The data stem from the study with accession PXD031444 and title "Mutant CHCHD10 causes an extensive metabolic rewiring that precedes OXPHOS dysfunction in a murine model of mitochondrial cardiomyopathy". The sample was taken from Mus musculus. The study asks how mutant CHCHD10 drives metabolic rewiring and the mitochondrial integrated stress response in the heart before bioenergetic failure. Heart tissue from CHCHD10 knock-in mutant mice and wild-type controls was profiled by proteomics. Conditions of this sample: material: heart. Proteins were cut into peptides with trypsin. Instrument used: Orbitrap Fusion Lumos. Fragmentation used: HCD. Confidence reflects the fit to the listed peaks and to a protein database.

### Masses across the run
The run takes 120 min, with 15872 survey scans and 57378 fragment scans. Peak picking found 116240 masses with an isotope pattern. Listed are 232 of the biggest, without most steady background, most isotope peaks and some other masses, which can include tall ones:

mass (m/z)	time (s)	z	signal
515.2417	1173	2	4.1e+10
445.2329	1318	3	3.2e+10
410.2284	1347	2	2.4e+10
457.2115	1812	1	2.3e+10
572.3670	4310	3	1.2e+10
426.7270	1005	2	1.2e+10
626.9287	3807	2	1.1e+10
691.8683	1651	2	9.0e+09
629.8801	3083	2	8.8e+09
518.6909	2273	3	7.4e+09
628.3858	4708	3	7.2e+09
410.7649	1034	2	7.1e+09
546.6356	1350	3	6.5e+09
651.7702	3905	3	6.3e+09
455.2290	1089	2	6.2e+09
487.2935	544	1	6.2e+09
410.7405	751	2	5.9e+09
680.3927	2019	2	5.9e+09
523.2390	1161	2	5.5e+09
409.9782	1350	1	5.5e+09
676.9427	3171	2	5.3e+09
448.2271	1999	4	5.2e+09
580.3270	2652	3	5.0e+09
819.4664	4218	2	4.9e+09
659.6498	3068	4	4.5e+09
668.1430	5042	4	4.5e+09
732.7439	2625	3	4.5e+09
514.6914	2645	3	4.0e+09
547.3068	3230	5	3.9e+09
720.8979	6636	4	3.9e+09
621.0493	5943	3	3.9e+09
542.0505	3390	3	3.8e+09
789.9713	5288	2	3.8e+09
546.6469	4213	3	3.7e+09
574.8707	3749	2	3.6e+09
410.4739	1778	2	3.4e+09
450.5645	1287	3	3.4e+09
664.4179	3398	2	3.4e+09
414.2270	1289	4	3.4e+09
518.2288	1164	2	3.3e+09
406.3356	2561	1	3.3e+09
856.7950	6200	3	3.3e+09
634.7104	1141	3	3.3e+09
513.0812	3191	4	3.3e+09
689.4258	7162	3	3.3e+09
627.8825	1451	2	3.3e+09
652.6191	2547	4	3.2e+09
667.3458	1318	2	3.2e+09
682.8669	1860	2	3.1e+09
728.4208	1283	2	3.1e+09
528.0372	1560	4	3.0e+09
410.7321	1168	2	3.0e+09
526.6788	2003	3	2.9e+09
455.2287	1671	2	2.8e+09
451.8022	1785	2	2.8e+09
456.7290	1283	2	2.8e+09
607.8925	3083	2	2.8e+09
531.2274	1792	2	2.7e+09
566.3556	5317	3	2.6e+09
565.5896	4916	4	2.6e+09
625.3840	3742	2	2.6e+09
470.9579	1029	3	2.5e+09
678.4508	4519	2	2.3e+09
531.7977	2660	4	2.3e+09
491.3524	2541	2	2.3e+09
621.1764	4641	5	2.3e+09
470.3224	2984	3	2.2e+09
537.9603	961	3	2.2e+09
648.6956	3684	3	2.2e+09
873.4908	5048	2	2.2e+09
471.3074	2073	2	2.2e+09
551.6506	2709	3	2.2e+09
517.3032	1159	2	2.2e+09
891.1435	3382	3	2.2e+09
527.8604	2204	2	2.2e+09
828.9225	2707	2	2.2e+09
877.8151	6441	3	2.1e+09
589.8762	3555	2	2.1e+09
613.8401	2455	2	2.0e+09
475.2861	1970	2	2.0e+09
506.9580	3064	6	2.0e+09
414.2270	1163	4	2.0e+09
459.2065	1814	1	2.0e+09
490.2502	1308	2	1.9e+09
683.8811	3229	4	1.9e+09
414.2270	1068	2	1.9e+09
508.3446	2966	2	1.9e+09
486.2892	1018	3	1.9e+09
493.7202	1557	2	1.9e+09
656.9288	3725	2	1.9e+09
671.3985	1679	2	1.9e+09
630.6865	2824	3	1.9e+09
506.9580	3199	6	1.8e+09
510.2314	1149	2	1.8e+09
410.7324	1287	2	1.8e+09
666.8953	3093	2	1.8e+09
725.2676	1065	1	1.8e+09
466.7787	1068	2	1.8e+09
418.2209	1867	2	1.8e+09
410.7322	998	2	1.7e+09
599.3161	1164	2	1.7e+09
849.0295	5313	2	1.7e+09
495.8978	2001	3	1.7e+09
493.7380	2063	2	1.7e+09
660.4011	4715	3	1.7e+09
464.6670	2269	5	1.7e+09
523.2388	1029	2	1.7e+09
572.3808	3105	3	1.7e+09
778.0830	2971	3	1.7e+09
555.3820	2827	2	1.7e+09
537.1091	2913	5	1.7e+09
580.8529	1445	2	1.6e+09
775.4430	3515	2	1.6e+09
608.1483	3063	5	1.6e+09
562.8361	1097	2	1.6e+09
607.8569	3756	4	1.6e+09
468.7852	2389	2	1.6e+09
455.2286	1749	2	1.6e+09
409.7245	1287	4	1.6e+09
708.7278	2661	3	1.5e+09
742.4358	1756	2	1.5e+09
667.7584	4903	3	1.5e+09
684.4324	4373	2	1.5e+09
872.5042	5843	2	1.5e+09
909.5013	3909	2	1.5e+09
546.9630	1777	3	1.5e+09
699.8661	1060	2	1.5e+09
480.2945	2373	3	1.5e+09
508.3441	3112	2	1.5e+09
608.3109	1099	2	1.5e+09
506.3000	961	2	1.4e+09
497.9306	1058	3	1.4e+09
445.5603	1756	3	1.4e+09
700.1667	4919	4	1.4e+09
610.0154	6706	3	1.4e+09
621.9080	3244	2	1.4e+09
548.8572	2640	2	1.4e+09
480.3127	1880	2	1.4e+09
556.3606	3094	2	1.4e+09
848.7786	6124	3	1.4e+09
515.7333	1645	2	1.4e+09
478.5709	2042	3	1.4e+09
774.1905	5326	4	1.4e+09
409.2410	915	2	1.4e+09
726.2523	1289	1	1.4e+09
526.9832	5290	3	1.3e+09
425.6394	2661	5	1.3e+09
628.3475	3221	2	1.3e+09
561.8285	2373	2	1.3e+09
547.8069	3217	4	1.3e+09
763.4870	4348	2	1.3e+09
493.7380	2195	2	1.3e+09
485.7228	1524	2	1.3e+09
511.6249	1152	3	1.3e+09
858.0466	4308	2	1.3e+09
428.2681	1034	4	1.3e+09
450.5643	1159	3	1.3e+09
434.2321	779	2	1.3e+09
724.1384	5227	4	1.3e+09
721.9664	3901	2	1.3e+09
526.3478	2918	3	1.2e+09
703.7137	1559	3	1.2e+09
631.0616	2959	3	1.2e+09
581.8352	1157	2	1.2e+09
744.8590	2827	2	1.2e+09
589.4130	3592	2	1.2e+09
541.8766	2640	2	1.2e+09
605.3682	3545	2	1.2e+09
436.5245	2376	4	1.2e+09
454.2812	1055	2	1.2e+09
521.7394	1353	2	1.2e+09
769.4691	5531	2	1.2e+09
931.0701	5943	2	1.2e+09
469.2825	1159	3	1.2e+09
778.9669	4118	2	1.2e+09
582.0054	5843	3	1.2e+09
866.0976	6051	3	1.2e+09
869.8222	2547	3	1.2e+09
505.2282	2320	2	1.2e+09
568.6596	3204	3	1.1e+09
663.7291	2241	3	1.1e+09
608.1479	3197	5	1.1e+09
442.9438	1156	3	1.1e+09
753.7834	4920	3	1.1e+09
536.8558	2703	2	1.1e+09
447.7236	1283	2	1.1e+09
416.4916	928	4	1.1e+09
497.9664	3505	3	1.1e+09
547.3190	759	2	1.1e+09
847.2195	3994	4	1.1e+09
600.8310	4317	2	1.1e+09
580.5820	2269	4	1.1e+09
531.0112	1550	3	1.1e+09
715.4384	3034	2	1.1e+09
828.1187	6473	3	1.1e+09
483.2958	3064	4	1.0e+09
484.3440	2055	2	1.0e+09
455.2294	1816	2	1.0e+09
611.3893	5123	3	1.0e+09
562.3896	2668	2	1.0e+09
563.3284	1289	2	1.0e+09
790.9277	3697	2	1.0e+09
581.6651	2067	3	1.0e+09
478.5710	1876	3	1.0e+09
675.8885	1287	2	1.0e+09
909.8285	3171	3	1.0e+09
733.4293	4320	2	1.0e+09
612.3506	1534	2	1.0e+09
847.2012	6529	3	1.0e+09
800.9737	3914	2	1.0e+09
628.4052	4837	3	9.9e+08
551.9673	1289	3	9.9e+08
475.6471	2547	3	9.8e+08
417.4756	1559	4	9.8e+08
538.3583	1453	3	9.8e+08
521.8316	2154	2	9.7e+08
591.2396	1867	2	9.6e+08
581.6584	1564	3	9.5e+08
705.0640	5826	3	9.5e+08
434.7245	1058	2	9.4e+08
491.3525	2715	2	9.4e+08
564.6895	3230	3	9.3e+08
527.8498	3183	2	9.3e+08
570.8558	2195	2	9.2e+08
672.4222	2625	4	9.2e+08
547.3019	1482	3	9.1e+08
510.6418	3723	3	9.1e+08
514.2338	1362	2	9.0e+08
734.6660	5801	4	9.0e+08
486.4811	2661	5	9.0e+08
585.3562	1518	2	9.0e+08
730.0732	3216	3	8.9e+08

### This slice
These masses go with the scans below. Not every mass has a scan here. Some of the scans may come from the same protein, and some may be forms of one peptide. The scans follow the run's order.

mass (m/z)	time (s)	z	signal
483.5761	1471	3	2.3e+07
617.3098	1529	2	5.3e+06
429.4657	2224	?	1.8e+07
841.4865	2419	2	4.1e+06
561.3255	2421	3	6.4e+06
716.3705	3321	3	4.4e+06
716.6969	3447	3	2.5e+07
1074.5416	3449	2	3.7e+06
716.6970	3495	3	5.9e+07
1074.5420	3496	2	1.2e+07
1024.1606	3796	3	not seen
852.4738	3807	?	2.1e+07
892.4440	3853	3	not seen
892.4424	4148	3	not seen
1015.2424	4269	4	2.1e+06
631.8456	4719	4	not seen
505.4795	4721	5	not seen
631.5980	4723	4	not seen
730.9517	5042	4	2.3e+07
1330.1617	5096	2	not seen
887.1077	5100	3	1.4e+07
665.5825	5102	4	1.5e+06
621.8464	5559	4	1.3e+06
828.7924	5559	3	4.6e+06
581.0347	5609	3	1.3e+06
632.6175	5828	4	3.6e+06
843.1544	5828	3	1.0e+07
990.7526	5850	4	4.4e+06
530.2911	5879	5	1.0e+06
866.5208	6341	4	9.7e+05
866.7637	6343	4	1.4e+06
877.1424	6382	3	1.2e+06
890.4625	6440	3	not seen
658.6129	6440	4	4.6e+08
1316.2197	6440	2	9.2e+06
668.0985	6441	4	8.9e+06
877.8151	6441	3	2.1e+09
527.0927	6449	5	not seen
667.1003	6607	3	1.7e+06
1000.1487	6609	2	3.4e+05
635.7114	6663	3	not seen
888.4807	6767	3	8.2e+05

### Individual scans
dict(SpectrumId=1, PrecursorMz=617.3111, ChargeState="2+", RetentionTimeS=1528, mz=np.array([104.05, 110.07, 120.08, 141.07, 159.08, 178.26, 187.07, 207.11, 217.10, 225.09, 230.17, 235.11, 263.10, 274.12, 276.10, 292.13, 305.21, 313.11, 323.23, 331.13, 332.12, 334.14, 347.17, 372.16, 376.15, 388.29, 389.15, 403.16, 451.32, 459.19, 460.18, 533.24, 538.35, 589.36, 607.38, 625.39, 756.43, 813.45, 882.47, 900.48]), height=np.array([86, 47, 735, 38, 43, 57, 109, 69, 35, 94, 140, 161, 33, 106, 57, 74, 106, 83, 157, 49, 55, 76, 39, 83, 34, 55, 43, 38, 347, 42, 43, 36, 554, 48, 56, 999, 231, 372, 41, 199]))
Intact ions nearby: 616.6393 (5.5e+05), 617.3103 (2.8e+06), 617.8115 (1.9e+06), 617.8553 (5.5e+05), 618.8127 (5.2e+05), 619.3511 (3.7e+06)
Matched peaks: 451.32: y1, 538.35: y2, 625.39: y3, 756.43: y4, 813.45: y5, 900.48: y6, 187.07: b2, 334.14: b3, 607.38: y3-H2O, 882.47: y6-H2O, 403.16: b4-H2O, 460.18: b5-H2O, 159.08: a2, 207.11: internal FS-CO, 217.10: internal FS-H2O, 235.11: internal FS, 263.10: internal DF, 274.12: internal FSG-H2O, 276.10: internal SGM, 292.13: internal FSG, 104.05: immonium M, 120.08: immonium F, 305.21: tag ion
Assignment: ADFSGMSSK(tmtpro), probability 0.99

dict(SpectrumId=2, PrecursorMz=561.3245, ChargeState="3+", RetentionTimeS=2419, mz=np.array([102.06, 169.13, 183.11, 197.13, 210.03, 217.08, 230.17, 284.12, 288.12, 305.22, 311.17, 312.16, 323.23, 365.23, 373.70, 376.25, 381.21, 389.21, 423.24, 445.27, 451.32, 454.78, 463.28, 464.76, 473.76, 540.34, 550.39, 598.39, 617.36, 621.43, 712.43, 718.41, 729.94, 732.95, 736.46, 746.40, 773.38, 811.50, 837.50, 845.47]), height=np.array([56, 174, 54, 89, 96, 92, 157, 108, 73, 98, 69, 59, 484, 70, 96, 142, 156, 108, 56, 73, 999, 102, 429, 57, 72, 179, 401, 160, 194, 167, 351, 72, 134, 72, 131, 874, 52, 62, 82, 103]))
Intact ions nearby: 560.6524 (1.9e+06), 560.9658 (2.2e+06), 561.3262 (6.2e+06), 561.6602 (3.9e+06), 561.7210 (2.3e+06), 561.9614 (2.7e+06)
Matched peaks: 451.32: y1, 550.39: y2, 621.43: y3, 736.46: y4, 837.50: y5, 376.25: b1, 463.28: b2, 617.36: b4, 746.40: b5, 845.47: b6, 445.27: b2-H2O, 718.41: a5, 217.08: internal TD, 284.12: internal PGE, 288.12: internal TDA, 102.06: immonium E, 305.22: tag ion
Assignment: (tmtpro)-ASPGEVTDAVK(tmtpro), probability 0.99

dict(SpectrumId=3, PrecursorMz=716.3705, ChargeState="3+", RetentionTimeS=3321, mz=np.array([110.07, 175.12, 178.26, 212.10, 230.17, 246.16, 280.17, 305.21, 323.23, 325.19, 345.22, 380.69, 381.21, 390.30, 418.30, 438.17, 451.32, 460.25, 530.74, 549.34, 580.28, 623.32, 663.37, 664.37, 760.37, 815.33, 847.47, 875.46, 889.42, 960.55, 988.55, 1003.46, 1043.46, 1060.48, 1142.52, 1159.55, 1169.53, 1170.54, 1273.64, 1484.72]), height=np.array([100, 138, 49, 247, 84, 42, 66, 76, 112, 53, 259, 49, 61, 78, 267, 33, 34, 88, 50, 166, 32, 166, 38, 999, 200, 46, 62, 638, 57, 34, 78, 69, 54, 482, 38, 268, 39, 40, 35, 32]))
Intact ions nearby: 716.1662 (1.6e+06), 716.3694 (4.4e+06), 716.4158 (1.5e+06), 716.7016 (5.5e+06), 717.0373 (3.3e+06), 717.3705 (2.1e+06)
Matched peaks: 175.12: y1, 246.16: y2, 345.22: y3, 460.25: y4, 623.32: y5, 760.37: y6, 380.69: y6++, 889.42: y7, 1003.46: y8, 1060.48: y9, 530.74: y9++, 1159.55: y10, 580.28: y10++, 418.30: b1, 549.34: b2, 664.37: b3, 875.46: b5, 988.55: b6, 1043.46: y9-NH3, 1142.52: y10-NH3, 390.30: a1, 847.47: a5, 960.55: a6, 212.10: internal PN, 325.19: internal PNI, 438.17: internal GNEH, 110.07: immonium H, 305.21: tag ion
Assignment: (tmtpro)-IMDPNIVGNEHYDVAR, probability 0.99

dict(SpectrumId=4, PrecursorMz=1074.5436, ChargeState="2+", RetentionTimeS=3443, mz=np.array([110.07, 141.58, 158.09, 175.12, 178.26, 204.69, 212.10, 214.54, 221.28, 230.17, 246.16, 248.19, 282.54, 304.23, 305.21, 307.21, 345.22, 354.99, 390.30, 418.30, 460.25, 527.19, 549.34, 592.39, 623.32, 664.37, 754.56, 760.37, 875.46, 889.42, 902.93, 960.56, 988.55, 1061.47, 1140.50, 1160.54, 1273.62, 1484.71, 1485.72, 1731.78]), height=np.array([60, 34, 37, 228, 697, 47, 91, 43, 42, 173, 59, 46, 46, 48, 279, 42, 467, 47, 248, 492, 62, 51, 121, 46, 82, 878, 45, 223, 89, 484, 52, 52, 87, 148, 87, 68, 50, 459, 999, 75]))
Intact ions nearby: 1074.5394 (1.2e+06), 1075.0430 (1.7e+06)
Relative to scan 3, the neutral mass is about 0.98 Da heavier. Recurring here: that scan's b6, y1, y2, y3, y4, y5, y6 and y7. Moved by the same mass: that scan's y9 to 1061.47, y10 to 1160.54.
Matched peaks: 175.12: y1, 246.16: y2, 345.22: y3, 460.25: y4, 623.32: y5, 760.37: y6, 889.42: y7, 1061.47: y9, 1160.54: y10, 1273.62: y11, 1484.71: y13, 418.30: b1, 549.34: b2, 664.37: b3, 875.46: b5, 988.55: b6, 158.09: y1-NH3, 390.30: a1, 960.56: a6, 212.10: internal PN, 110.07: immonium H, 305.21: tag ion
Assignment: (tmtpro)-IMDPNIVGN(deam)EHYDVAR, probability 0.99

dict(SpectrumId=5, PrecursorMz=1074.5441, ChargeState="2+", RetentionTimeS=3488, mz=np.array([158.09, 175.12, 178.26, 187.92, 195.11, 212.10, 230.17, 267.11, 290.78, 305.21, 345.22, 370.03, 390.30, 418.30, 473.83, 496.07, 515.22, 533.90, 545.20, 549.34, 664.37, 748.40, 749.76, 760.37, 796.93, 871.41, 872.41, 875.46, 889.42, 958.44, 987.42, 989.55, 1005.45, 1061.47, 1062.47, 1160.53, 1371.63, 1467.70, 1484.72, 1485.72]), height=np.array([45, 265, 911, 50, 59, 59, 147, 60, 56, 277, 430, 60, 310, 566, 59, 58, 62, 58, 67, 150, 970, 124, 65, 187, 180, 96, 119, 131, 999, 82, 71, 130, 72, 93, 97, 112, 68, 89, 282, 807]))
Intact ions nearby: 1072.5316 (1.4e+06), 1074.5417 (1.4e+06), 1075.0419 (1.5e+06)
The same precursor as scan 4. Recurring here: scan 4's b5, y1, y3, y6, y7, y9, y10 and y13.
Matched peaks: 175.12: y1, 345.22: y3, 760.37: y6, 889.42: y7, 1061.47: y9, 1160.53: y10, 1484.72: y13, 418.30: b1, 549.34: b2, 664.37: b3, 875.46: b5, 158.09: y1-NH3, 871.41: y7-H2O, 987.42: y8-NH3, 1467.70: y13-NH3, 390.30: a1, 212.10: internal PN, 267.11: internal EH, 515.22: internal HYDV, 545.20: internal N(deam)EHY, 305.21: tag ion, 1062.47: y9 M+1
Assignment: (tmtpro)-IMDPNIVGN(deam)EHYDVAR, probability 0.99

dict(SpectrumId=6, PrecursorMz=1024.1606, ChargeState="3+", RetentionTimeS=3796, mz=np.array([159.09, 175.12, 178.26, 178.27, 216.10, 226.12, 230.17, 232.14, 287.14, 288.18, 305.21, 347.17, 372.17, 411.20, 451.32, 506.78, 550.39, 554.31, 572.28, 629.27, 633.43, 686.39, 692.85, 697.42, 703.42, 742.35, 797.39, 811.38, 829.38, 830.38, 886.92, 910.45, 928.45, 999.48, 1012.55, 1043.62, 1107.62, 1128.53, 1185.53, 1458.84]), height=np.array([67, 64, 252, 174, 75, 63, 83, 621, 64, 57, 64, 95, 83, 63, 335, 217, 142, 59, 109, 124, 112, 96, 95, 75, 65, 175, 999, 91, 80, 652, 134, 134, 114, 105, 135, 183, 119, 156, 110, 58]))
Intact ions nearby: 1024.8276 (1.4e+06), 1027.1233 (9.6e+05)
Matched peaks: 175.12: y1, 232.14: y2, 347.17: y3, 572.28: y5, 797.39: y7, 1185.53: y10, 288.18: b2++, 703.42: b3, 1012.55: b6, 506.78: b6++, 692.85: b10++, 830.38: b12++, 886.92: b13++, 686.39: b3-NH3, 1128.53: b17-H2O++, 226.12: internal QP, 159.09: immonium W, 305.21: tag ion
Assignment: (tmtpro)-NRQPPDSGPMC(cam)DLLWSDPQPQN(deam)GR, probability 0.90

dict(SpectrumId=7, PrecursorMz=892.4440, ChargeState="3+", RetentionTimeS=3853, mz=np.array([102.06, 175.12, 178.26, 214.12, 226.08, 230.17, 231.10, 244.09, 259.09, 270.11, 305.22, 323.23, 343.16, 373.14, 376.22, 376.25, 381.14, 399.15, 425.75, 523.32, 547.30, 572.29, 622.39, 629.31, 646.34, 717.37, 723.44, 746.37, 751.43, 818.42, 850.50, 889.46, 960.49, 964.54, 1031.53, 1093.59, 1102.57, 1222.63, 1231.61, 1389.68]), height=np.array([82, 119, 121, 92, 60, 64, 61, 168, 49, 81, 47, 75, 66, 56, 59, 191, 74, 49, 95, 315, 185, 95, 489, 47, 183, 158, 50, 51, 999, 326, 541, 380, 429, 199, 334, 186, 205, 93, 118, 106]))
Matched peaks: 175.12: y1, 376.25: b1, 523.32: b2, 622.39: b3, 751.43: b4, 850.50: b5, 964.54: b6, 1093.59: b7, 1222.63: b8, 646.34: y6-CH4SO, 717.37: y7-CH4SO, 818.42: y8-CH4SO, 889.46: y9-CH4SO, 960.49: y10-CH4SO, 1031.53: y11-CH4SO, 1102.57: y12-CH4SO, 1231.61: y13-CH4SO, 1389.68: y15-CH4SO, 723.44: a4, 214.12: internal VN, 226.08: internal NE-H2O, 231.10: internal TE, 244.09: internal NE, 259.09: internal EE, 343.16: internal EVN, 373.14: internal NEE, 102.06: immonium E, 305.22: tag ion
Assignment: (tmtpro)-AFVEVNEEGTEAAAATAGM(ox)MTVR, probability 0.45; else (tmtpro)-AFVEVNEEGTEAAAATAGMM(ox)TVR, probability 0.40
Same sequence; the site is what is uncertain.

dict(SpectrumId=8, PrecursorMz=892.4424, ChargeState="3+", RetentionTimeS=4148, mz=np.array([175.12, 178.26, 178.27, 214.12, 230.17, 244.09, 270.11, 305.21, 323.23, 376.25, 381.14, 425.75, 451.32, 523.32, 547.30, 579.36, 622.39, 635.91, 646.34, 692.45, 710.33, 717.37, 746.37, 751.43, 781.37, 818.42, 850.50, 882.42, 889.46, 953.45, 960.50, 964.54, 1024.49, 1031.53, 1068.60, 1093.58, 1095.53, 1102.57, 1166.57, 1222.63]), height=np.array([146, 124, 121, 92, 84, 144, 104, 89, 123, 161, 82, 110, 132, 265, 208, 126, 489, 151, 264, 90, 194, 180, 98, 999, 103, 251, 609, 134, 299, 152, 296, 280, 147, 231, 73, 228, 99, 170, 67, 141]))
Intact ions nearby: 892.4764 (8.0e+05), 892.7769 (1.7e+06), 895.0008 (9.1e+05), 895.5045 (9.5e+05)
Matched peaks: 175.12: y1, 710.33: y6, 781.37: y7, 882.42: y8, 953.45: y9, 1024.49: y10, 1095.53: y11, 1166.57: y12, 376.25: b1, 523.32: b2, 622.39: b3, 751.43: b4, 850.50: b5, 964.54: b6, 1093.58: b7, 1222.63: b8, 646.34: y6-CH4SO, 717.37: y7-CH4SO, 818.42: y8-CH4SO, 889.46: y9-CH4SO, 960.50: y10-CH4SO, 1031.53: y11-CH4SO, 1102.57: y12-CH4SO, 214.12: internal VN, 244.09: internal NE, 305.21: tag ion
Assignment: (tmtpro)-AFVEVNEEGTEAAAATAGMM(ox)TVR, probability 0.55; else (tmtpro)-AFVEVNEEGTEAAAATAGM(ox)MTVR, probability 0.40
Same sequence; the site is what is uncertain.

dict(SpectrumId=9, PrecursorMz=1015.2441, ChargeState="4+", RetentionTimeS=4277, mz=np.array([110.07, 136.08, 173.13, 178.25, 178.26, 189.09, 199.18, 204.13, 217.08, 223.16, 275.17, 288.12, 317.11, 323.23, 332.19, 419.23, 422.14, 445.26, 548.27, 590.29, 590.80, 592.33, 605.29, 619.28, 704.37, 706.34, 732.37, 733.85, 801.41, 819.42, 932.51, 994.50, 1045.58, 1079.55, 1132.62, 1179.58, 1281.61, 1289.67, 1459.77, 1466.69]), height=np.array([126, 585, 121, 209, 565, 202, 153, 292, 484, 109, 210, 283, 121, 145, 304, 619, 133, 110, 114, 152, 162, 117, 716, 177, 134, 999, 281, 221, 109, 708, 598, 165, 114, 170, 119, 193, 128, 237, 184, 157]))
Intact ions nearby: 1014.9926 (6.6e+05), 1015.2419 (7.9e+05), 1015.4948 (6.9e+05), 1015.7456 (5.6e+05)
Matched peaks: no ion series assigned
Assignment: not identified

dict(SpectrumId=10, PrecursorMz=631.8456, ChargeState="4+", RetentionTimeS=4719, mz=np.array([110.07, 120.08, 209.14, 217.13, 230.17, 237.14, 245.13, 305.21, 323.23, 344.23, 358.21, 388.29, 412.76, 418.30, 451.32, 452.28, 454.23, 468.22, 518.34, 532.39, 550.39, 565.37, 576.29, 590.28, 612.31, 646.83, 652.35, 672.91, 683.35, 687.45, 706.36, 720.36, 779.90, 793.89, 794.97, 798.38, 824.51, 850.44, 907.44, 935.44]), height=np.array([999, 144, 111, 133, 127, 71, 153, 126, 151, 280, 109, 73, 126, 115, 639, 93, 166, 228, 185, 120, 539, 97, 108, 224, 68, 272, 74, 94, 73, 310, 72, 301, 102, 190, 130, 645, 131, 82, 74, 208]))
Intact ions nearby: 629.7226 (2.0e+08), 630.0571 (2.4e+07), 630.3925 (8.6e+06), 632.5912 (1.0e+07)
Matched peaks: 451.32: y1, 550.39: y2, 687.45: y3, 344.23: y3++, 824.51: y4, 412.76: y4++, 672.91: y8++, 794.97: y10++, 452.28: b1, 612.31: b2, 683.35: b3, 798.38: b4, 935.44: b5, 468.22: b5++, 590.28: b7++, 646.83: b8++, 720.36: b9++, 793.89: b10++, 850.44: b11++, 907.44: a5, 209.14: internal HV-CO, 217.13: internal PF-CO, 237.14: internal HV, 245.13: internal PF, 358.21: internal PFL, 652.35: internal PFLFF, 110.07: immonium H, 120.08: immonium F, 305.21: tag ion
Assignment: (tmtpro)-FC(cam)ADHPFLFFIHHVK(tmtpro) with an M+1 precursor, probability 0.99

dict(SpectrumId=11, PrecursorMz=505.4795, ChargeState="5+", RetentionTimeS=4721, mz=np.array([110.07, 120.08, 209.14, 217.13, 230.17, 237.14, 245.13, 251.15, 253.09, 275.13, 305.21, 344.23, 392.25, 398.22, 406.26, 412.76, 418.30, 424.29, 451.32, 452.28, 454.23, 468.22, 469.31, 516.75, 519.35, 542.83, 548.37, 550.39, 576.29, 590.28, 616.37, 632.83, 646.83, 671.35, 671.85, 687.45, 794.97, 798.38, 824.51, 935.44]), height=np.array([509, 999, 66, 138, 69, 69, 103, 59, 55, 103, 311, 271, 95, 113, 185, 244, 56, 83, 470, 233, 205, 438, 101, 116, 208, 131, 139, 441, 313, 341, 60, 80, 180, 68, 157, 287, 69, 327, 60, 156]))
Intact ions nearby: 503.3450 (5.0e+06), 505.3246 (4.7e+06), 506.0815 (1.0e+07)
Matched peaks: 451.32: y1, 550.39: y2, 687.45: y3, 344.23: y3++, 824.51: y4, 412.76: y4++, 542.83: y6++, 616.37: y7++, 794.97: y10++, 452.28: b1, 798.38: b4, 935.44: b5, 468.22: b5++, 516.75: b6++, 590.28: b7++, 646.83: b8++, 424.29: a1, 209.14: internal HV-CO, 217.13: internal PF-CO, 237.14: internal HV, 245.13: internal PF, 251.15: internal IH, 253.09: internal DH, 275.13: internal HH, 398.22: internal FIH, 110.07: immonium H, 120.08: immonium F, 305.21: tag ion
Assignment: (tmtpro)-FC(cam)ADHPFLFFIHHVK(tmtpro), probability 0.99

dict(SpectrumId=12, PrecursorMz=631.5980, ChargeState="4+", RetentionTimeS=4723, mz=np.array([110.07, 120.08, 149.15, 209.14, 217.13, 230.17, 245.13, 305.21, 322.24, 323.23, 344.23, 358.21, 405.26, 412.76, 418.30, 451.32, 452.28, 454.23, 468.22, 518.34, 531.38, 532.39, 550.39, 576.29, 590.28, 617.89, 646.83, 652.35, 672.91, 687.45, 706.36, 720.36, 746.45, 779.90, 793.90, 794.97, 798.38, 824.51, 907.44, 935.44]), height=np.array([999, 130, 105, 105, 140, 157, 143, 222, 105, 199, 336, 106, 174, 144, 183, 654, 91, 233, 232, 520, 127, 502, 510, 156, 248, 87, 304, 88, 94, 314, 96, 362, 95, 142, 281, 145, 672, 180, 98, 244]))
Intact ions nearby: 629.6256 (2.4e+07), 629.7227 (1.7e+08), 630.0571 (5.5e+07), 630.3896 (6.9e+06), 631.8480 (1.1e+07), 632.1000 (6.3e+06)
The same neutral mass as scan 11, in a different charge state and at about the same time. Shared peaks include that scan's b8++, y1, y2, y3, y3++, y4, y4++ and y10++.
Matched peaks: 451.32: y1, 550.39: y2, 687.45: y3, 344.23: y3++, 824.51: y4, 412.76: y4++, 672.91: y8++, 746.45: y9++, 794.97: y10++, 452.28: b1, 798.38: b4, 935.44: b5, 468.22: b5++, 590.28: b7++, 646.83: b8++, 720.36: b9++, 793.90: b10++, 907.44: a5, 217.13: internal PF-CO, 245.13: internal PF, 358.21: internal PFL, 652.35: internal PFLFF, 110.07: immonium H, 120.08: immonium F, 305.21: tag ion
Assignment: (tmtpro)-FC(cam)ADHPFLFFIHHVK(tmtpro), probability 0.99

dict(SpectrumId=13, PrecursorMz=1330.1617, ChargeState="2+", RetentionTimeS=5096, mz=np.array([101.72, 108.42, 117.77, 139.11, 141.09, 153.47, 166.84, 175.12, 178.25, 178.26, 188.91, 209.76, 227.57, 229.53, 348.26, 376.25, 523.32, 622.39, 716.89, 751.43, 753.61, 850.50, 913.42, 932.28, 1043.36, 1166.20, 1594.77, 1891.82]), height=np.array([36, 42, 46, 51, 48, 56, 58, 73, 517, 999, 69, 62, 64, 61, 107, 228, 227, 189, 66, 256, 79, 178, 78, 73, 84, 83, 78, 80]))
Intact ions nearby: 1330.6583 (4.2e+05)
Matched peaks: 175.12: y1, 376.25: b1, 523.32: b2, 622.39: b3, 751.43: b4, 850.50: b5, 348.26: a1
Assignment: (tmtpro)-AFVEVNEEGTEAAAATAGMMTVR, probability 0.90

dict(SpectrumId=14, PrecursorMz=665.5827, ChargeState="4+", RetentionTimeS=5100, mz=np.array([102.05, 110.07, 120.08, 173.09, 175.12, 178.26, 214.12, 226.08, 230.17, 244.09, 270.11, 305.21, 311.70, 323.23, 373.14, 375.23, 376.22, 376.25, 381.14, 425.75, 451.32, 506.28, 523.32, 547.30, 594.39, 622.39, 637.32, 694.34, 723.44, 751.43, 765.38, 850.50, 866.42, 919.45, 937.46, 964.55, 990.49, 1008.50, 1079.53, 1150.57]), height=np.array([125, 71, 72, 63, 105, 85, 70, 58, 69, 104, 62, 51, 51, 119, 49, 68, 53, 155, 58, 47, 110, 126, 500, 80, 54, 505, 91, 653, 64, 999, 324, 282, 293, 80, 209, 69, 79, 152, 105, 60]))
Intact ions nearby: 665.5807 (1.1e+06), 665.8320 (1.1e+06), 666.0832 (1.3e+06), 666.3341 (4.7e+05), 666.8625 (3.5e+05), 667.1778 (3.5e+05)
The same neutral mass as scan 13, at another charge and at about the same time. The peaks in common include scan 13's b1, b2, b3, b4, b5 and y1.
Matched peaks: 175.12: y1, 375.23: y3, 506.28: y4, 637.32: y5, 694.34: y6, 765.38: y7, 866.42: y8, 937.46: y9, 1008.50: y10, 1079.53: y11, 1150.57: y12, 376.25: b1, 523.32: b2, 622.39: b3, 751.43: b4, 850.50: b5, 964.55: b6, 919.45: y9-H2O, 990.49: y10-H2O, 594.39: a3, 723.44: a4, 173.09: internal AT, 214.12: internal VN, 226.08: internal NE-H2O, 244.09: internal NE, 373.14: internal NEE, 102.05: immonium E, 120.08: immonium F, 305.21: tag ion
Assignment: (tmtpro)-AFVEVNEEGTEAAAATAGMMTVR, probability 0.99

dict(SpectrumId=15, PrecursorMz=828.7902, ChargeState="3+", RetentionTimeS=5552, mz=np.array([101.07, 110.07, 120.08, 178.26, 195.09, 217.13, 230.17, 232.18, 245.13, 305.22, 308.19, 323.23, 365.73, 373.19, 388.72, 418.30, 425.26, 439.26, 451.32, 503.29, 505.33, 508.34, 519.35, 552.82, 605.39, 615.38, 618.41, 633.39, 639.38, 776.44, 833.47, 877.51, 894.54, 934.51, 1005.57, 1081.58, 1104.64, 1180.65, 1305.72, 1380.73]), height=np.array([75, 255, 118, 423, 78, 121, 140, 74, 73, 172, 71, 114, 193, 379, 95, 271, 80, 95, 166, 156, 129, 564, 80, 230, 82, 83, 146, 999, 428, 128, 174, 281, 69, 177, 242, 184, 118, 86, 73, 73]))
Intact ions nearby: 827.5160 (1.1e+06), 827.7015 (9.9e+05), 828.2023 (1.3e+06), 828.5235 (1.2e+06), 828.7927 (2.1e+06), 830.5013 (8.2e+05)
Matched peaks: 451.32: y1, 508.34: y2, 639.38: y3, 776.44: y4, 388.72: y4++, 833.47: y5, 934.51: y6, 1081.58: y7, 1180.65: y8, 1380.73: y10, 418.30: b1, 505.33: b2, 633.39: b3, 877.51: b5, 1005.57: b6, 1104.64: b7, 615.38: b3-H2O, 605.39: a3, 195.09: internal GH, 217.13: internal PF-CO, 245.13: internal PF, 373.19: internal QPF, 101.07: immonium Q, 110.07: immonium H, 120.08: immonium F, 305.22: tag ion
Assignment: (tmtpro)-LSQPFQVAEVFTGHMGK(tmtpro), probability 0.99

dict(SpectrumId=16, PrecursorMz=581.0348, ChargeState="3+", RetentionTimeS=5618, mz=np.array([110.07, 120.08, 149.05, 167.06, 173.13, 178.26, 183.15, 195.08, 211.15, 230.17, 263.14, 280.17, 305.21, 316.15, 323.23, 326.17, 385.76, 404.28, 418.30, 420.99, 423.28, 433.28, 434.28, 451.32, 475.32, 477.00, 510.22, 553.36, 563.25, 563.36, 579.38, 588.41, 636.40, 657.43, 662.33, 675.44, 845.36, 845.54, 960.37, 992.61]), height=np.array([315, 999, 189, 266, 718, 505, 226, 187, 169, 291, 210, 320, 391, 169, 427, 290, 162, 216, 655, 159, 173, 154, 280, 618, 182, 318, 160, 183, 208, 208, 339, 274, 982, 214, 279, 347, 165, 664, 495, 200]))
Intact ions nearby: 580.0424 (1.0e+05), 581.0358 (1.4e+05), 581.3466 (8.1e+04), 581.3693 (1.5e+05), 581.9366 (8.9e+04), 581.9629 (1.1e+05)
Matched peaks: 451.32: y1, 579.38: y3, 636.40: y4, 404.28: b1, 475.32: b2, 588.41: b3, 675.44: b4, 845.54: b6, 992.61: b7, 657.43: b4-H2O, 120.08: immonium F, 305.21: tag ion
Assignment: (tmtpro)-VAISLGFLGGAK(tmtpro), probability 0.99

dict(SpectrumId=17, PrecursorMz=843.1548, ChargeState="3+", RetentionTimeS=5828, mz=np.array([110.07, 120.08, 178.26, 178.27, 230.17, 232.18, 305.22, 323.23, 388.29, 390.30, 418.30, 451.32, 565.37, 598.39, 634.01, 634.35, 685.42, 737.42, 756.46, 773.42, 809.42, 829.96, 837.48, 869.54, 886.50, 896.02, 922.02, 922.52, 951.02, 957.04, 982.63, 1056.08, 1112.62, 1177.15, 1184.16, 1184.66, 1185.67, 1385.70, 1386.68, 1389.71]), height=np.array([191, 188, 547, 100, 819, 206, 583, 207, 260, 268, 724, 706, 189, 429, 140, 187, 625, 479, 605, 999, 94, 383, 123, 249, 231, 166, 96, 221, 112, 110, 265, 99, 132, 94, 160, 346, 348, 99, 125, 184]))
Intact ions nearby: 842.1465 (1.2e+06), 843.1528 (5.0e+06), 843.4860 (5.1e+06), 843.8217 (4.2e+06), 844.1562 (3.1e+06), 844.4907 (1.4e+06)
Matched peaks: 451.32: y1, 598.39: y2, 685.42: y3, 756.46: y4, 869.54: y5, 982.63: y6, 896.02: y10++, 418.30: b1, 565.37: b2, 737.42: b4, 773.42: b8++, 829.96: b9++, 886.50: b10++, 922.02: b11++, 390.30: a1, 837.48: precursor-NH3+++, 809.42: internal DK(tmtpro)TC(cam), 120.08: immonium F, 305.22: tag ion
Assignment: (tmtpro)-LFGDK(tmtpro)TC(cam)DLLASFK(tmtpro), probability 0.99

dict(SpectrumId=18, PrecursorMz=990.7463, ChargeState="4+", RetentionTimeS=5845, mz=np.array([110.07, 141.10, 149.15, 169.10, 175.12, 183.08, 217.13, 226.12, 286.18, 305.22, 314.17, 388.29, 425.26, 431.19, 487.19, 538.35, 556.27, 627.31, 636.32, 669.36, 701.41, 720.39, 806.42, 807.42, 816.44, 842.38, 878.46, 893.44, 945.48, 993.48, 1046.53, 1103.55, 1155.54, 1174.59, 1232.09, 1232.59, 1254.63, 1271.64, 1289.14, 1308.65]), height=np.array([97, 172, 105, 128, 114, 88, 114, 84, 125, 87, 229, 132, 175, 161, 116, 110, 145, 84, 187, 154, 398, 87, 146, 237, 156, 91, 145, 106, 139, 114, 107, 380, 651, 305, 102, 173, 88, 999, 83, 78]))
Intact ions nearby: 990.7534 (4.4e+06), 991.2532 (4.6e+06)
Matched peaks: 175.12: y1, 425.26: y3, 538.35: y4, 701.41: y5, 816.44: y6, 945.48: y7, 1046.53: y8, 1103.55: y9, 1174.59: y10, 1271.64: y11, 636.32: y11++, 314.17: b3, 556.27: b5, 669.36: b6, 806.42: b7, 893.44: b8, 1155.54: b10, 1232.09: b20++, 183.08: b2-H2O, 286.18: a3, 141.10: internal PA-CO, 169.10: internal PA, 226.12: internal PAG, 431.19: internal DPFA, 487.19: internal HSFD, 720.39: internal K(tmtpro)GDD, 110.07: immonium H, 305.22: tag ion, 1232.59: b20++ M+1
Assignment: (ac)-SAIQNLHSFDPFADASK(tmtpro)GDDLLPAGTEDYIHIR, probability 0.99

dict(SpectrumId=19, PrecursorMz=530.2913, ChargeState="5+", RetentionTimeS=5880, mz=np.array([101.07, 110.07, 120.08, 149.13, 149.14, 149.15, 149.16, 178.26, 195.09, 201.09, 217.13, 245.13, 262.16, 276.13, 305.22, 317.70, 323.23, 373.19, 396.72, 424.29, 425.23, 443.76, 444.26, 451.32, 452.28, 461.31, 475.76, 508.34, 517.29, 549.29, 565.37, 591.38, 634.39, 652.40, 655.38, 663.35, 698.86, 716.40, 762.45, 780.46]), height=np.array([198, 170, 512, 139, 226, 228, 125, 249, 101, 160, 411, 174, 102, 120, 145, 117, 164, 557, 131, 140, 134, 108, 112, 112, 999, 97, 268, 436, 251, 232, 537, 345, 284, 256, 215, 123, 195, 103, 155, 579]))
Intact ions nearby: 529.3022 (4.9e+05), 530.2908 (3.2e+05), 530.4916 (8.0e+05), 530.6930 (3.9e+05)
Matched peaks: 451.32: y1, 508.34: y2, 655.38: y3, 396.72: y4++, 425.23: y5++, 475.76: y6++, 549.29: y7++, 663.35: y9++, 698.86: y10++, 452.28: b1, 565.37: b2, 652.40: b3, 780.46: b4, 591.38: y3-CH4SO, 443.76: y6-CH4SO++, 517.29: y7-CH4SO++, 634.39: b3-H2O, 762.45: b4-H2O, 424.29: a1, 195.09: internal GH, 201.09: internal AE, 217.13: internal PF-CO, 245.13: internal PF, 276.13: internal FQ, 373.19: internal QPF, 101.07: immonium Q, 110.07: immonium H, 120.08: immonium F, 305.22: tag ion, 444.26: y6-CH4SO++ M+1
Assignment: (tmtpro)-FLSQPFQVAEVFTGHM(ox)GK(tmtpro), probability 0.99

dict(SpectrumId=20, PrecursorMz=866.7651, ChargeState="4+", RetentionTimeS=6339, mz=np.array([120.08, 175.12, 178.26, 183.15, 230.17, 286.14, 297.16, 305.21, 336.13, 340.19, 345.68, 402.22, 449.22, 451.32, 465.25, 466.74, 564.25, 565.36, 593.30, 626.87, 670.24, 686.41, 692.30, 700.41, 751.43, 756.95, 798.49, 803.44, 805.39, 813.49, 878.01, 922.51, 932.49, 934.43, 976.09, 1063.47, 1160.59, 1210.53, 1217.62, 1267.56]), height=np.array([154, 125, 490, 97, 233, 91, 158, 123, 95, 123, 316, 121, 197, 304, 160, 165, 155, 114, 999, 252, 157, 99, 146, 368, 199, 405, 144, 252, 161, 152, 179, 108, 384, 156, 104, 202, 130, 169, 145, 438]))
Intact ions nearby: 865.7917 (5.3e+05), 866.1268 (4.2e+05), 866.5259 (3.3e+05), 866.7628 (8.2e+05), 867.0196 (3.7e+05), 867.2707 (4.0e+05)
Matched peaks: 451.32: y1, 922.51: y5, 798.49: y9++, 976.09: y12++, 626.87: b5++, 700.41: b6++, 756.95: b7++, 813.49: b8++, 878.01: b9++, 120.08: immonium F, 305.21: tag ion
Assignment: (tmtpro)-K(tmtpro)NIC(cam)QFLIEIGLAK(tmtpro)DDQLK(tmtpro) with an M+1 precursor, probability 0.90

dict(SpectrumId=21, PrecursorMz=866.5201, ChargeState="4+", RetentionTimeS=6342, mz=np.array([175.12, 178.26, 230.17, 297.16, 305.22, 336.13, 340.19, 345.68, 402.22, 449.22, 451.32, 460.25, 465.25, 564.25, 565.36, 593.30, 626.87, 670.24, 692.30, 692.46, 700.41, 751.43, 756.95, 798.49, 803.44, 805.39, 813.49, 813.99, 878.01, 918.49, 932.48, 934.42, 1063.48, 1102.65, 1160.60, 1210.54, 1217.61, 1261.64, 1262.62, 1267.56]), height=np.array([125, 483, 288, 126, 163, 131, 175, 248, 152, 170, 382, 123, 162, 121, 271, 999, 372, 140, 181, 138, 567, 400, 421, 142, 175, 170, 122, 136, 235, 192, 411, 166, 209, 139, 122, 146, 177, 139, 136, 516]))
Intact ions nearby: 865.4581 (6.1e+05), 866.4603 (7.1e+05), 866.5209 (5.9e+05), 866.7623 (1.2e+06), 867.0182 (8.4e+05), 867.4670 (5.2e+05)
Matched peaks: 451.32: y1, 692.46: y3, 798.49: y9++, 626.87: b5++, 700.41: b6++, 756.95: b7++, 813.49: b8++, 878.01: b9++, 305.22: tag ion, 813.99: b8++ M+1
Assignment: (tmtpro)-K(tmtpro)NIC(cam)QFLIEIGLAK(tmtpro)DDQLK(tmtpro), probability 0.90

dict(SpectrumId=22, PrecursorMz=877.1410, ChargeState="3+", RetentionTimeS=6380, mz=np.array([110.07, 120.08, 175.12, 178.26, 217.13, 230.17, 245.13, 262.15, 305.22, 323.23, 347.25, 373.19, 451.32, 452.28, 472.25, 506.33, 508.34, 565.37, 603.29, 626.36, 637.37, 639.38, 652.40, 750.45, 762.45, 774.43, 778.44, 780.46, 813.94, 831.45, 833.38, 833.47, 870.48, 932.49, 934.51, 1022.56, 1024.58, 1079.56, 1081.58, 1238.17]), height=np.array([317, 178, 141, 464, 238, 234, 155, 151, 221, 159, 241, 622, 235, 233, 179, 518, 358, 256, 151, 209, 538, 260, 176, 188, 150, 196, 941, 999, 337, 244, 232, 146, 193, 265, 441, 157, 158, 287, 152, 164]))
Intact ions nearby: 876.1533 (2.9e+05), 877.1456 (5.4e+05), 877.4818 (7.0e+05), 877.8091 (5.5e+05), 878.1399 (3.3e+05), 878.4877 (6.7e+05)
Matched peaks: no ion series assigned
Assignment: unassigned

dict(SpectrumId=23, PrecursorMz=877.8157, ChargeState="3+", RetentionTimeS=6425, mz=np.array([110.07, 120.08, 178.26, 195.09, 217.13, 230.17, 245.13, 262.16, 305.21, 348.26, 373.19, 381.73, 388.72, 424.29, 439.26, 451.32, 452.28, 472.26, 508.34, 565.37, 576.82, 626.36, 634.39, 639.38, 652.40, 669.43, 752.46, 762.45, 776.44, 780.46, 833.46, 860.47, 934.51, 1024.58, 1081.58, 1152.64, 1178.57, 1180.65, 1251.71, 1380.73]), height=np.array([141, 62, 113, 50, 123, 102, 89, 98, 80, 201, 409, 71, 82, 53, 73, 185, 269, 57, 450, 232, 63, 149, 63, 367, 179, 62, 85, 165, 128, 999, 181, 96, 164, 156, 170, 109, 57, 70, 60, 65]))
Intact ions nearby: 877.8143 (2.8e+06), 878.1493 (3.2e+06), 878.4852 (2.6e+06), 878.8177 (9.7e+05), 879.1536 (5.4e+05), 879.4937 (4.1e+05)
Compared with scan 19, the neutral mass is about 15.99 Da lighter. Shared peaks include scan 19's b1, b2, b3, b4, y1 and y2. Shifted by that mass, divided by the ion's charge: that scan's y3 to 639.38, y4++ to 388.72.
Matched peaks: 451.32: y1, 508.34: y2, 639.38: y3, 776.44: y4, 388.72: y4++, 833.46: y5, 934.51: y6, 1081.58: y7, 1180.65: y8, 1380.73: y10, 452.28: b1, 565.37: b2, 652.40: b3, 780.46: b4, 1024.58: b6, 1152.64: b7, 1251.71: b8, 634.39: b3-H2O, 762.45: b4-H2O, 424.29: a1, 752.46: a4, 195.09: internal GH, 217.13: internal PF-CO, 245.13: internal PF, 373.19: internal QPF, 472.26: internal PFQV, 110.07: immonium H, 120.08: immonium F, 305.21: tag ion
Assignment: (tmtpro)-FLSQPFQVAEVFTGHMGK(tmtpro), probability 0.99

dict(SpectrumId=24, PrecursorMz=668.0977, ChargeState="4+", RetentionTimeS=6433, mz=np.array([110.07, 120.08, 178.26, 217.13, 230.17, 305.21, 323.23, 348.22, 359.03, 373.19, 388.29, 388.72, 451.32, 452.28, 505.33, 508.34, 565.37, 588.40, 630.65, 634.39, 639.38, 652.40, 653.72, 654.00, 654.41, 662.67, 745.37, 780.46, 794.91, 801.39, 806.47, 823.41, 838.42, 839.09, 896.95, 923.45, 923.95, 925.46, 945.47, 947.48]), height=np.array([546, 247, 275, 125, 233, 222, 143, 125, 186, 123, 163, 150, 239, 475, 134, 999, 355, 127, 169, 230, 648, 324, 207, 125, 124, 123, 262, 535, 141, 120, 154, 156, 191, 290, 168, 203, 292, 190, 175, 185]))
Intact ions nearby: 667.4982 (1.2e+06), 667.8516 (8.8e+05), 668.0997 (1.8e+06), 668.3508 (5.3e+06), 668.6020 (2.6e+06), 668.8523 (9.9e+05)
Relative to scan 23, the neutral mass is about 37.94 Da heavier. The peaks in common include scan 23's b1, b2, b3, b4, y1, y2, y3 and y4++.
Matched peaks: 451.32: y1, 508.34: y2, 639.38: y3, 388.72: y4++, 823.41: y12++, 945.47: y14++, 630.65: y14+++, 452.28: b1, 565.37: b2, 652.40: b3, 780.46: b4, 634.39: b3-H2O, 373.19: internal QPF, 110.07: immonium H, 120.08: immonium F, 305.21: tag ion
Assignment: (tmtpro)-FLSQPFQVAEVFTGHMGK(tmtpro) + a calcium ion in place of two protons (+37.947 Da) (site open), probability 0.90

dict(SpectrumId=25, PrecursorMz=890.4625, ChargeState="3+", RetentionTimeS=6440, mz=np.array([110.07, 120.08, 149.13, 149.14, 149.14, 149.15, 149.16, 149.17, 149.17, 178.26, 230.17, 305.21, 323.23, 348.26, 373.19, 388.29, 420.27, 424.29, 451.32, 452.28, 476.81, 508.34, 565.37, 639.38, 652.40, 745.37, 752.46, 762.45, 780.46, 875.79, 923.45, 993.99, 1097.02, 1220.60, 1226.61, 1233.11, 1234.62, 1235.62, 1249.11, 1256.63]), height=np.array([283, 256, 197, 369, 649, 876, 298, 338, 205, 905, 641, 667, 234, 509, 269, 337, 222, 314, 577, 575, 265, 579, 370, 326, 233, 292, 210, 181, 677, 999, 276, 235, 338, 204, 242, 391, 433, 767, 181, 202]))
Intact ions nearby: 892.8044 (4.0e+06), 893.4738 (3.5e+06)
Matched peaks: 451.32: y1, 508.34: y2, 639.38: y3, 452.28: b1, 565.37: b2, 652.40: b3, 780.46: b4, 762.45: b4-H2O, 424.29: a1, 752.46: a4, 373.19: internal QPF, 110.07: immonium H, 120.08: immonium F, 305.21: tag ion
Assignment: (tmtpro)-FLSQPFQVAEVFTGHMGK(tmtpro) + a calcium ion in place of two protons (+37.947 Da) (site open), probability 0.40

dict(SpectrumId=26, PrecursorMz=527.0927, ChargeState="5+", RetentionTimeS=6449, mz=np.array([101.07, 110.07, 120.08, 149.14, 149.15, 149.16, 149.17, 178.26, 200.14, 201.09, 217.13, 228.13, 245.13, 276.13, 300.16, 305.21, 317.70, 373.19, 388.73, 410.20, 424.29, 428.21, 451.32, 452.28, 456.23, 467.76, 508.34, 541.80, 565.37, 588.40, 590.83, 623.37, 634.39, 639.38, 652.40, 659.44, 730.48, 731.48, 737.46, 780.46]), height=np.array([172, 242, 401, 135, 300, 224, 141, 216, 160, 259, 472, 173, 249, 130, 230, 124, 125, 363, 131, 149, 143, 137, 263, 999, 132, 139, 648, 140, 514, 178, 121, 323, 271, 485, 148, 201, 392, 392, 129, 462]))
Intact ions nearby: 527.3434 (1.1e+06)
Same neutral mass as scan 23, in a different charge state and at about the same time. Recurring here: scan 23's b1, b2, b3, b4, y1, y2, y3 and y4++.
Matched peaks: 451.32: y1, 508.34: y2, 639.38: y3, 388.73: y4++, 467.76: y6++, 590.83: y8++, 452.28: b1, 565.37: b2, 652.40: b3, 780.46: b4, 634.39: b3-H2O, 424.29: a1, 200.14: internal QV-CO, 201.09: internal AE, 217.13: internal PF-CO, 228.13: internal QV, 245.13: internal PF, 276.13: internal FQ, 300.16: internal VAE, 373.19: internal QPF, 428.21: internal QVAE, 101.07: immonium Q, 110.07: immonium H, 120.08: immonium F, 305.21: tag ion
Assignment: (tmtpro)-FLSQPFQVAEVFTGHMGK(tmtpro), probability 0.99

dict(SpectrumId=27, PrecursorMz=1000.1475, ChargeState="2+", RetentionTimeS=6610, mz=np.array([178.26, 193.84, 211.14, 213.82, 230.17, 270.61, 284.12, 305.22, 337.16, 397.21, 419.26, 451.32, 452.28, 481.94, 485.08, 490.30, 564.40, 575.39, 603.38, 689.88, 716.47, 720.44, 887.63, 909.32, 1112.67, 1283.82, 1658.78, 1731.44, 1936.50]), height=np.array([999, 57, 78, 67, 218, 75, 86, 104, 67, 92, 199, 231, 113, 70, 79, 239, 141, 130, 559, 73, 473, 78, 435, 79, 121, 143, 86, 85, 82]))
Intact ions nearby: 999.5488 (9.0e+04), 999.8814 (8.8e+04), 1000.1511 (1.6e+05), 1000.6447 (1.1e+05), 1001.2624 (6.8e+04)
Matched peaks: 451.32: y1, 564.40: y2, 887.63: y5, 1283.82: y9, 419.26: b1, 490.30: b2, 603.38: b3, 716.47: b4, 1112.67: b8, 575.39: a3, 211.14: internal LP, 284.12: internal PEG, 397.21: internal LPEG, 305.22: tag ion
Assignment: (tmtpro)-NALLPEGIPLLLK(tmtpro), probability 0.99

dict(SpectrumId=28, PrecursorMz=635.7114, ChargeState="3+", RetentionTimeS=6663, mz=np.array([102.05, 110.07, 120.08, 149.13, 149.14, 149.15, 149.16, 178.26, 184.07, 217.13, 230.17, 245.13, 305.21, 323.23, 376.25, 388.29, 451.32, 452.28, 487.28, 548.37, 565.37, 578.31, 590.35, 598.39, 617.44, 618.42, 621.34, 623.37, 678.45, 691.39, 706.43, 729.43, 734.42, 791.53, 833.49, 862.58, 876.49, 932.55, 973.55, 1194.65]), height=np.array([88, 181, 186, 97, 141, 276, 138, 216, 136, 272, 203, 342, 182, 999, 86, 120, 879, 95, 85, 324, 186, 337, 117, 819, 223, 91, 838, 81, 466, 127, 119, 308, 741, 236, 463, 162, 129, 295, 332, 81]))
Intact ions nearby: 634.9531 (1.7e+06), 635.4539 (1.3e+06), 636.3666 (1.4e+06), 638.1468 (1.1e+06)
Matched peaks: 451.32: y1, 598.39: y2, 729.43: y3, 876.49: y4, 973.55: y5, 487.28: y5++, 376.25: b1, 621.34: b3, 734.42: b4, 833.49: b5, 932.55: b6, 691.39: y9-NH3++, 706.43: a4, 217.13: internal PF-CO, 245.13: internal PF, 120.08: immonium F, 305.21: tag ion
Assignment: (tmtpro)-AMNIVVPFMFK(tmtpro), probability 0.90

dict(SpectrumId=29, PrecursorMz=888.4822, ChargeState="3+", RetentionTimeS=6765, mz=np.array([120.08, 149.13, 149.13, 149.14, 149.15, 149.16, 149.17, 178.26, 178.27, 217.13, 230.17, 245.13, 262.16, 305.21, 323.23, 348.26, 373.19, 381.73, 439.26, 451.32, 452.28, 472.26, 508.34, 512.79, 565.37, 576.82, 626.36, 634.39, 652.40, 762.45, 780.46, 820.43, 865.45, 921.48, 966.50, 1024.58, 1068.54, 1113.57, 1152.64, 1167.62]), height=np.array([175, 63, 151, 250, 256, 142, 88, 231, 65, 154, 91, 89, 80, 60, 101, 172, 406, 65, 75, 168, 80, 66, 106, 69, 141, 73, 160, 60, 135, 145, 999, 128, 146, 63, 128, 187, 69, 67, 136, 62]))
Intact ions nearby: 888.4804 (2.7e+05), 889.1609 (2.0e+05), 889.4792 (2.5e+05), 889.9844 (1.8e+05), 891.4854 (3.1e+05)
Against scan 19, the neutral mass is about 16.00 Da heavier. Shared peaks include that scan's b1, b2, b3, b4, y1 and y2.
Matched peaks: 451.32: y1, 508.34: y2, 865.45: y5, 966.50: y6, 1113.57: y7, 820.43: y12++, 452.28: b1, 565.37: b2, 652.40: b3, 780.46: b4, 1024.58: b6, 1152.64: b7, 634.39: b3-H2O, 762.45: b4-H2O, 217.13: internal PF-CO, 245.13: internal PF, 373.19: internal QPF, 472.26: internal PFQV, 120.08: immonium F, 305.21: tag ion
Assignment: (tmtpro)-FLSQPFQVAEVFTGH(ox)M(ox)GK(tmtpro), probability 0.75

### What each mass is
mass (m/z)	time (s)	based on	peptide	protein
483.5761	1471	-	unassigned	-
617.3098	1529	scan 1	ADFSGMSSK(tmtpro)	Serpinb6
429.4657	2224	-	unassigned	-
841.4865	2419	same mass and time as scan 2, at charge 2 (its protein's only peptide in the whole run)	(tmtpro)-ASPGEVTDAVK(tmtpro)	Akr1e2 (rests on one peptide)
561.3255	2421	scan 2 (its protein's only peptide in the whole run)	(tmtpro)-ASPGEVTDAVK(tmtpro)	Akr1e2 (rests on one peptide)
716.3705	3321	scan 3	(tmtpro)-IMDPNIVGNEHYDVAR	Atp5f1b
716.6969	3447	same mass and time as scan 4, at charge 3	(tmtpro)-IMDPNIVGN(deam)EHYDVAR	Atp5f1b
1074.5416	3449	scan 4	(tmtpro)-IMDPNIVGN(deam)EHYDVAR	Atp5f1b
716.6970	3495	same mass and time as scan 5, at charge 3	(tmtpro)-IMDPNIVGN(deam)EHYDVAR	Atp5f1b
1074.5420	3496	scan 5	(tmtpro)-IMDPNIVGN(deam)EHYDVAR	Atp5f1b
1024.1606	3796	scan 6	(tmtpro)-NRQPPDSGPMC(cam)DLLWSDPQPQN(deam)GR	Ppp5c
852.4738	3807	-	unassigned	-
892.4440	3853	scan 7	(tmtpro)-AFVEVNEEGTEAAAATAGM(ox)MTVR (site uncertain)	Serpinb6
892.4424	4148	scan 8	(tmtpro)-AFVEVNEEGTEAAAATAGMM(ox)TVR (site uncertain)	Serpinb6
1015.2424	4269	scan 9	unassigned	-
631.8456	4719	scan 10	(tmtpro)-FC(cam)ADHPFLFFIHHVK(tmtpro) with an M+1 precursor	Serpinb6
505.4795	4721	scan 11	(tmtpro)-FC(cam)ADHPFLFFIHHVK(tmtpro)	Serpinb6
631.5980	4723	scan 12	(tmtpro)-FC(cam)ADHPFLFFIHHVK(tmtpro)	Serpinb6
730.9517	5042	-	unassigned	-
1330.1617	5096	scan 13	(tmtpro)-AFVEVNEEGTEAAAATAGMMTVR	Serpinb6
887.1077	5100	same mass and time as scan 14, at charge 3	(tmtpro)-AFVEVNEEGTEAAAATAGMMTVR	Serpinb6
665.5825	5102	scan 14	(tmtpro)-AFVEVNEEGTEAAAATAGMMTVR	Serpinb6
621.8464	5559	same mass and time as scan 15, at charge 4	(tmtpro)-LSQPFQVAEVFTGHMGK(tmtpro)	Atp5f1b
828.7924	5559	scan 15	(tmtpro)-LSQPFQVAEVFTGHMGK(tmtpro)	Atp5f1b
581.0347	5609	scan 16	(tmtpro)-VAISLGFLGGAK(tmtpro)	Abcb7
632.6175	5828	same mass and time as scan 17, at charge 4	(tmtpro)-LFGDK(tmtpro)TC(cam)DLLASFK(tmtpro)	Serpinb6
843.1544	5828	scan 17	(tmtpro)-LFGDK(tmtpro)TC(cam)DLLASFK(tmtpro)	Serpinb6
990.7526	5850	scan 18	(ac)-SAIQNLHSFDPFADASK(tmtpro)GDDLLPAGTEDYIHIR	Eif1
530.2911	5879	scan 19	(tmtpro)-FLSQPFQVAEVFTGHM(ox)GK(tmtpro)	Atp5f1b
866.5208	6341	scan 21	(tmtpro)-K(tmtpro)NIC(cam)QFLIEIGLAK(tmtpro)DDQLK(tmtpro)	Eif1
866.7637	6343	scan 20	(tmtpro)-K(tmtpro)NIC(cam)QFLIEIGLAK(tmtpro)DDQLK(tmtpro) with an M+1 precursor	Eif1
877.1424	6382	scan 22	unassigned	-
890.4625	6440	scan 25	(tmtpro)-FLSQPFQVAEVFTGHMGK(tmtpro) plus a calcium ion in place of two protons (+37.947 Da), site not determined (only a guess)	Atp5f1b, if the peptide is right
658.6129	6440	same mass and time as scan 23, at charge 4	(tmtpro)-FLSQPFQVAEVFTGHMGK(tmtpro)	Atp5f1b
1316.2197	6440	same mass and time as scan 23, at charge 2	(tmtpro)-FLSQPFQVAEVFTGHMGK(tmtpro)	Atp5f1b
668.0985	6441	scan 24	(tmtpro)-FLSQPFQVAEVFTGHMGK(tmtpro) with a calcium ion in place of two protons (+37.947 Da) (unlocalised)	Atp5f1b
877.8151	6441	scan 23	(tmtpro)-FLSQPFQVAEVFTGHMGK(tmtpro)	Atp5f1b
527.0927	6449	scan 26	(tmtpro)-FLSQPFQVAEVFTGHMGK(tmtpro)	Atp5f1b
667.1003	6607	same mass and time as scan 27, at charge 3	(tmtpro)-NALLPEGIPLLLK(tmtpro)	Mttp
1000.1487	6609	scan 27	(tmtpro)-NALLPEGIPLLLK(tmtpro)	Mttp
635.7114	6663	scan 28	(tmtpro)-AMNIVVPFMFK(tmtpro)	Abcb7
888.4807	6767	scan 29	(tmtpro)-FLSQPFQVAEVFTGH(ox)M(ox)GK(tmtpro) (uncertain)	Atp5f1b, if the peptide is right

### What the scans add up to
- Scans 1, 7, 8, 10, 11, 12, 13, 14 and 17: 4 peptides of Serpin B6 (Serpinb6, Q60854). These scans cover residues 96-109, 301-309, 321-343 and 351-365 of its 378 residues.
- Scans 3, 4, 5, 15, 19, 23, 24 and 26: 3 peptides of ATP synthase F(1) complex catalytic subunit beta, mitochondrial (Atp5f1b, P56480). These scans cover residues 407-422 and 463-480 of its 529 residues. Scans 25 and 29 may belong here too.
- Scans 16 and 28: 2 peptides of Iron-sulfur clusters transporter ABCB7, mitochondrial (Abcb7, Q61102). These scans cover residues 140-162 of its 752 residues.
- Scans 18, 20 and 21: 2 peptides of Eukaryotic translation initiation factor 1 (Eif1, P48024). These scans cover residues 2-34 and 91-109 of its 113 residues.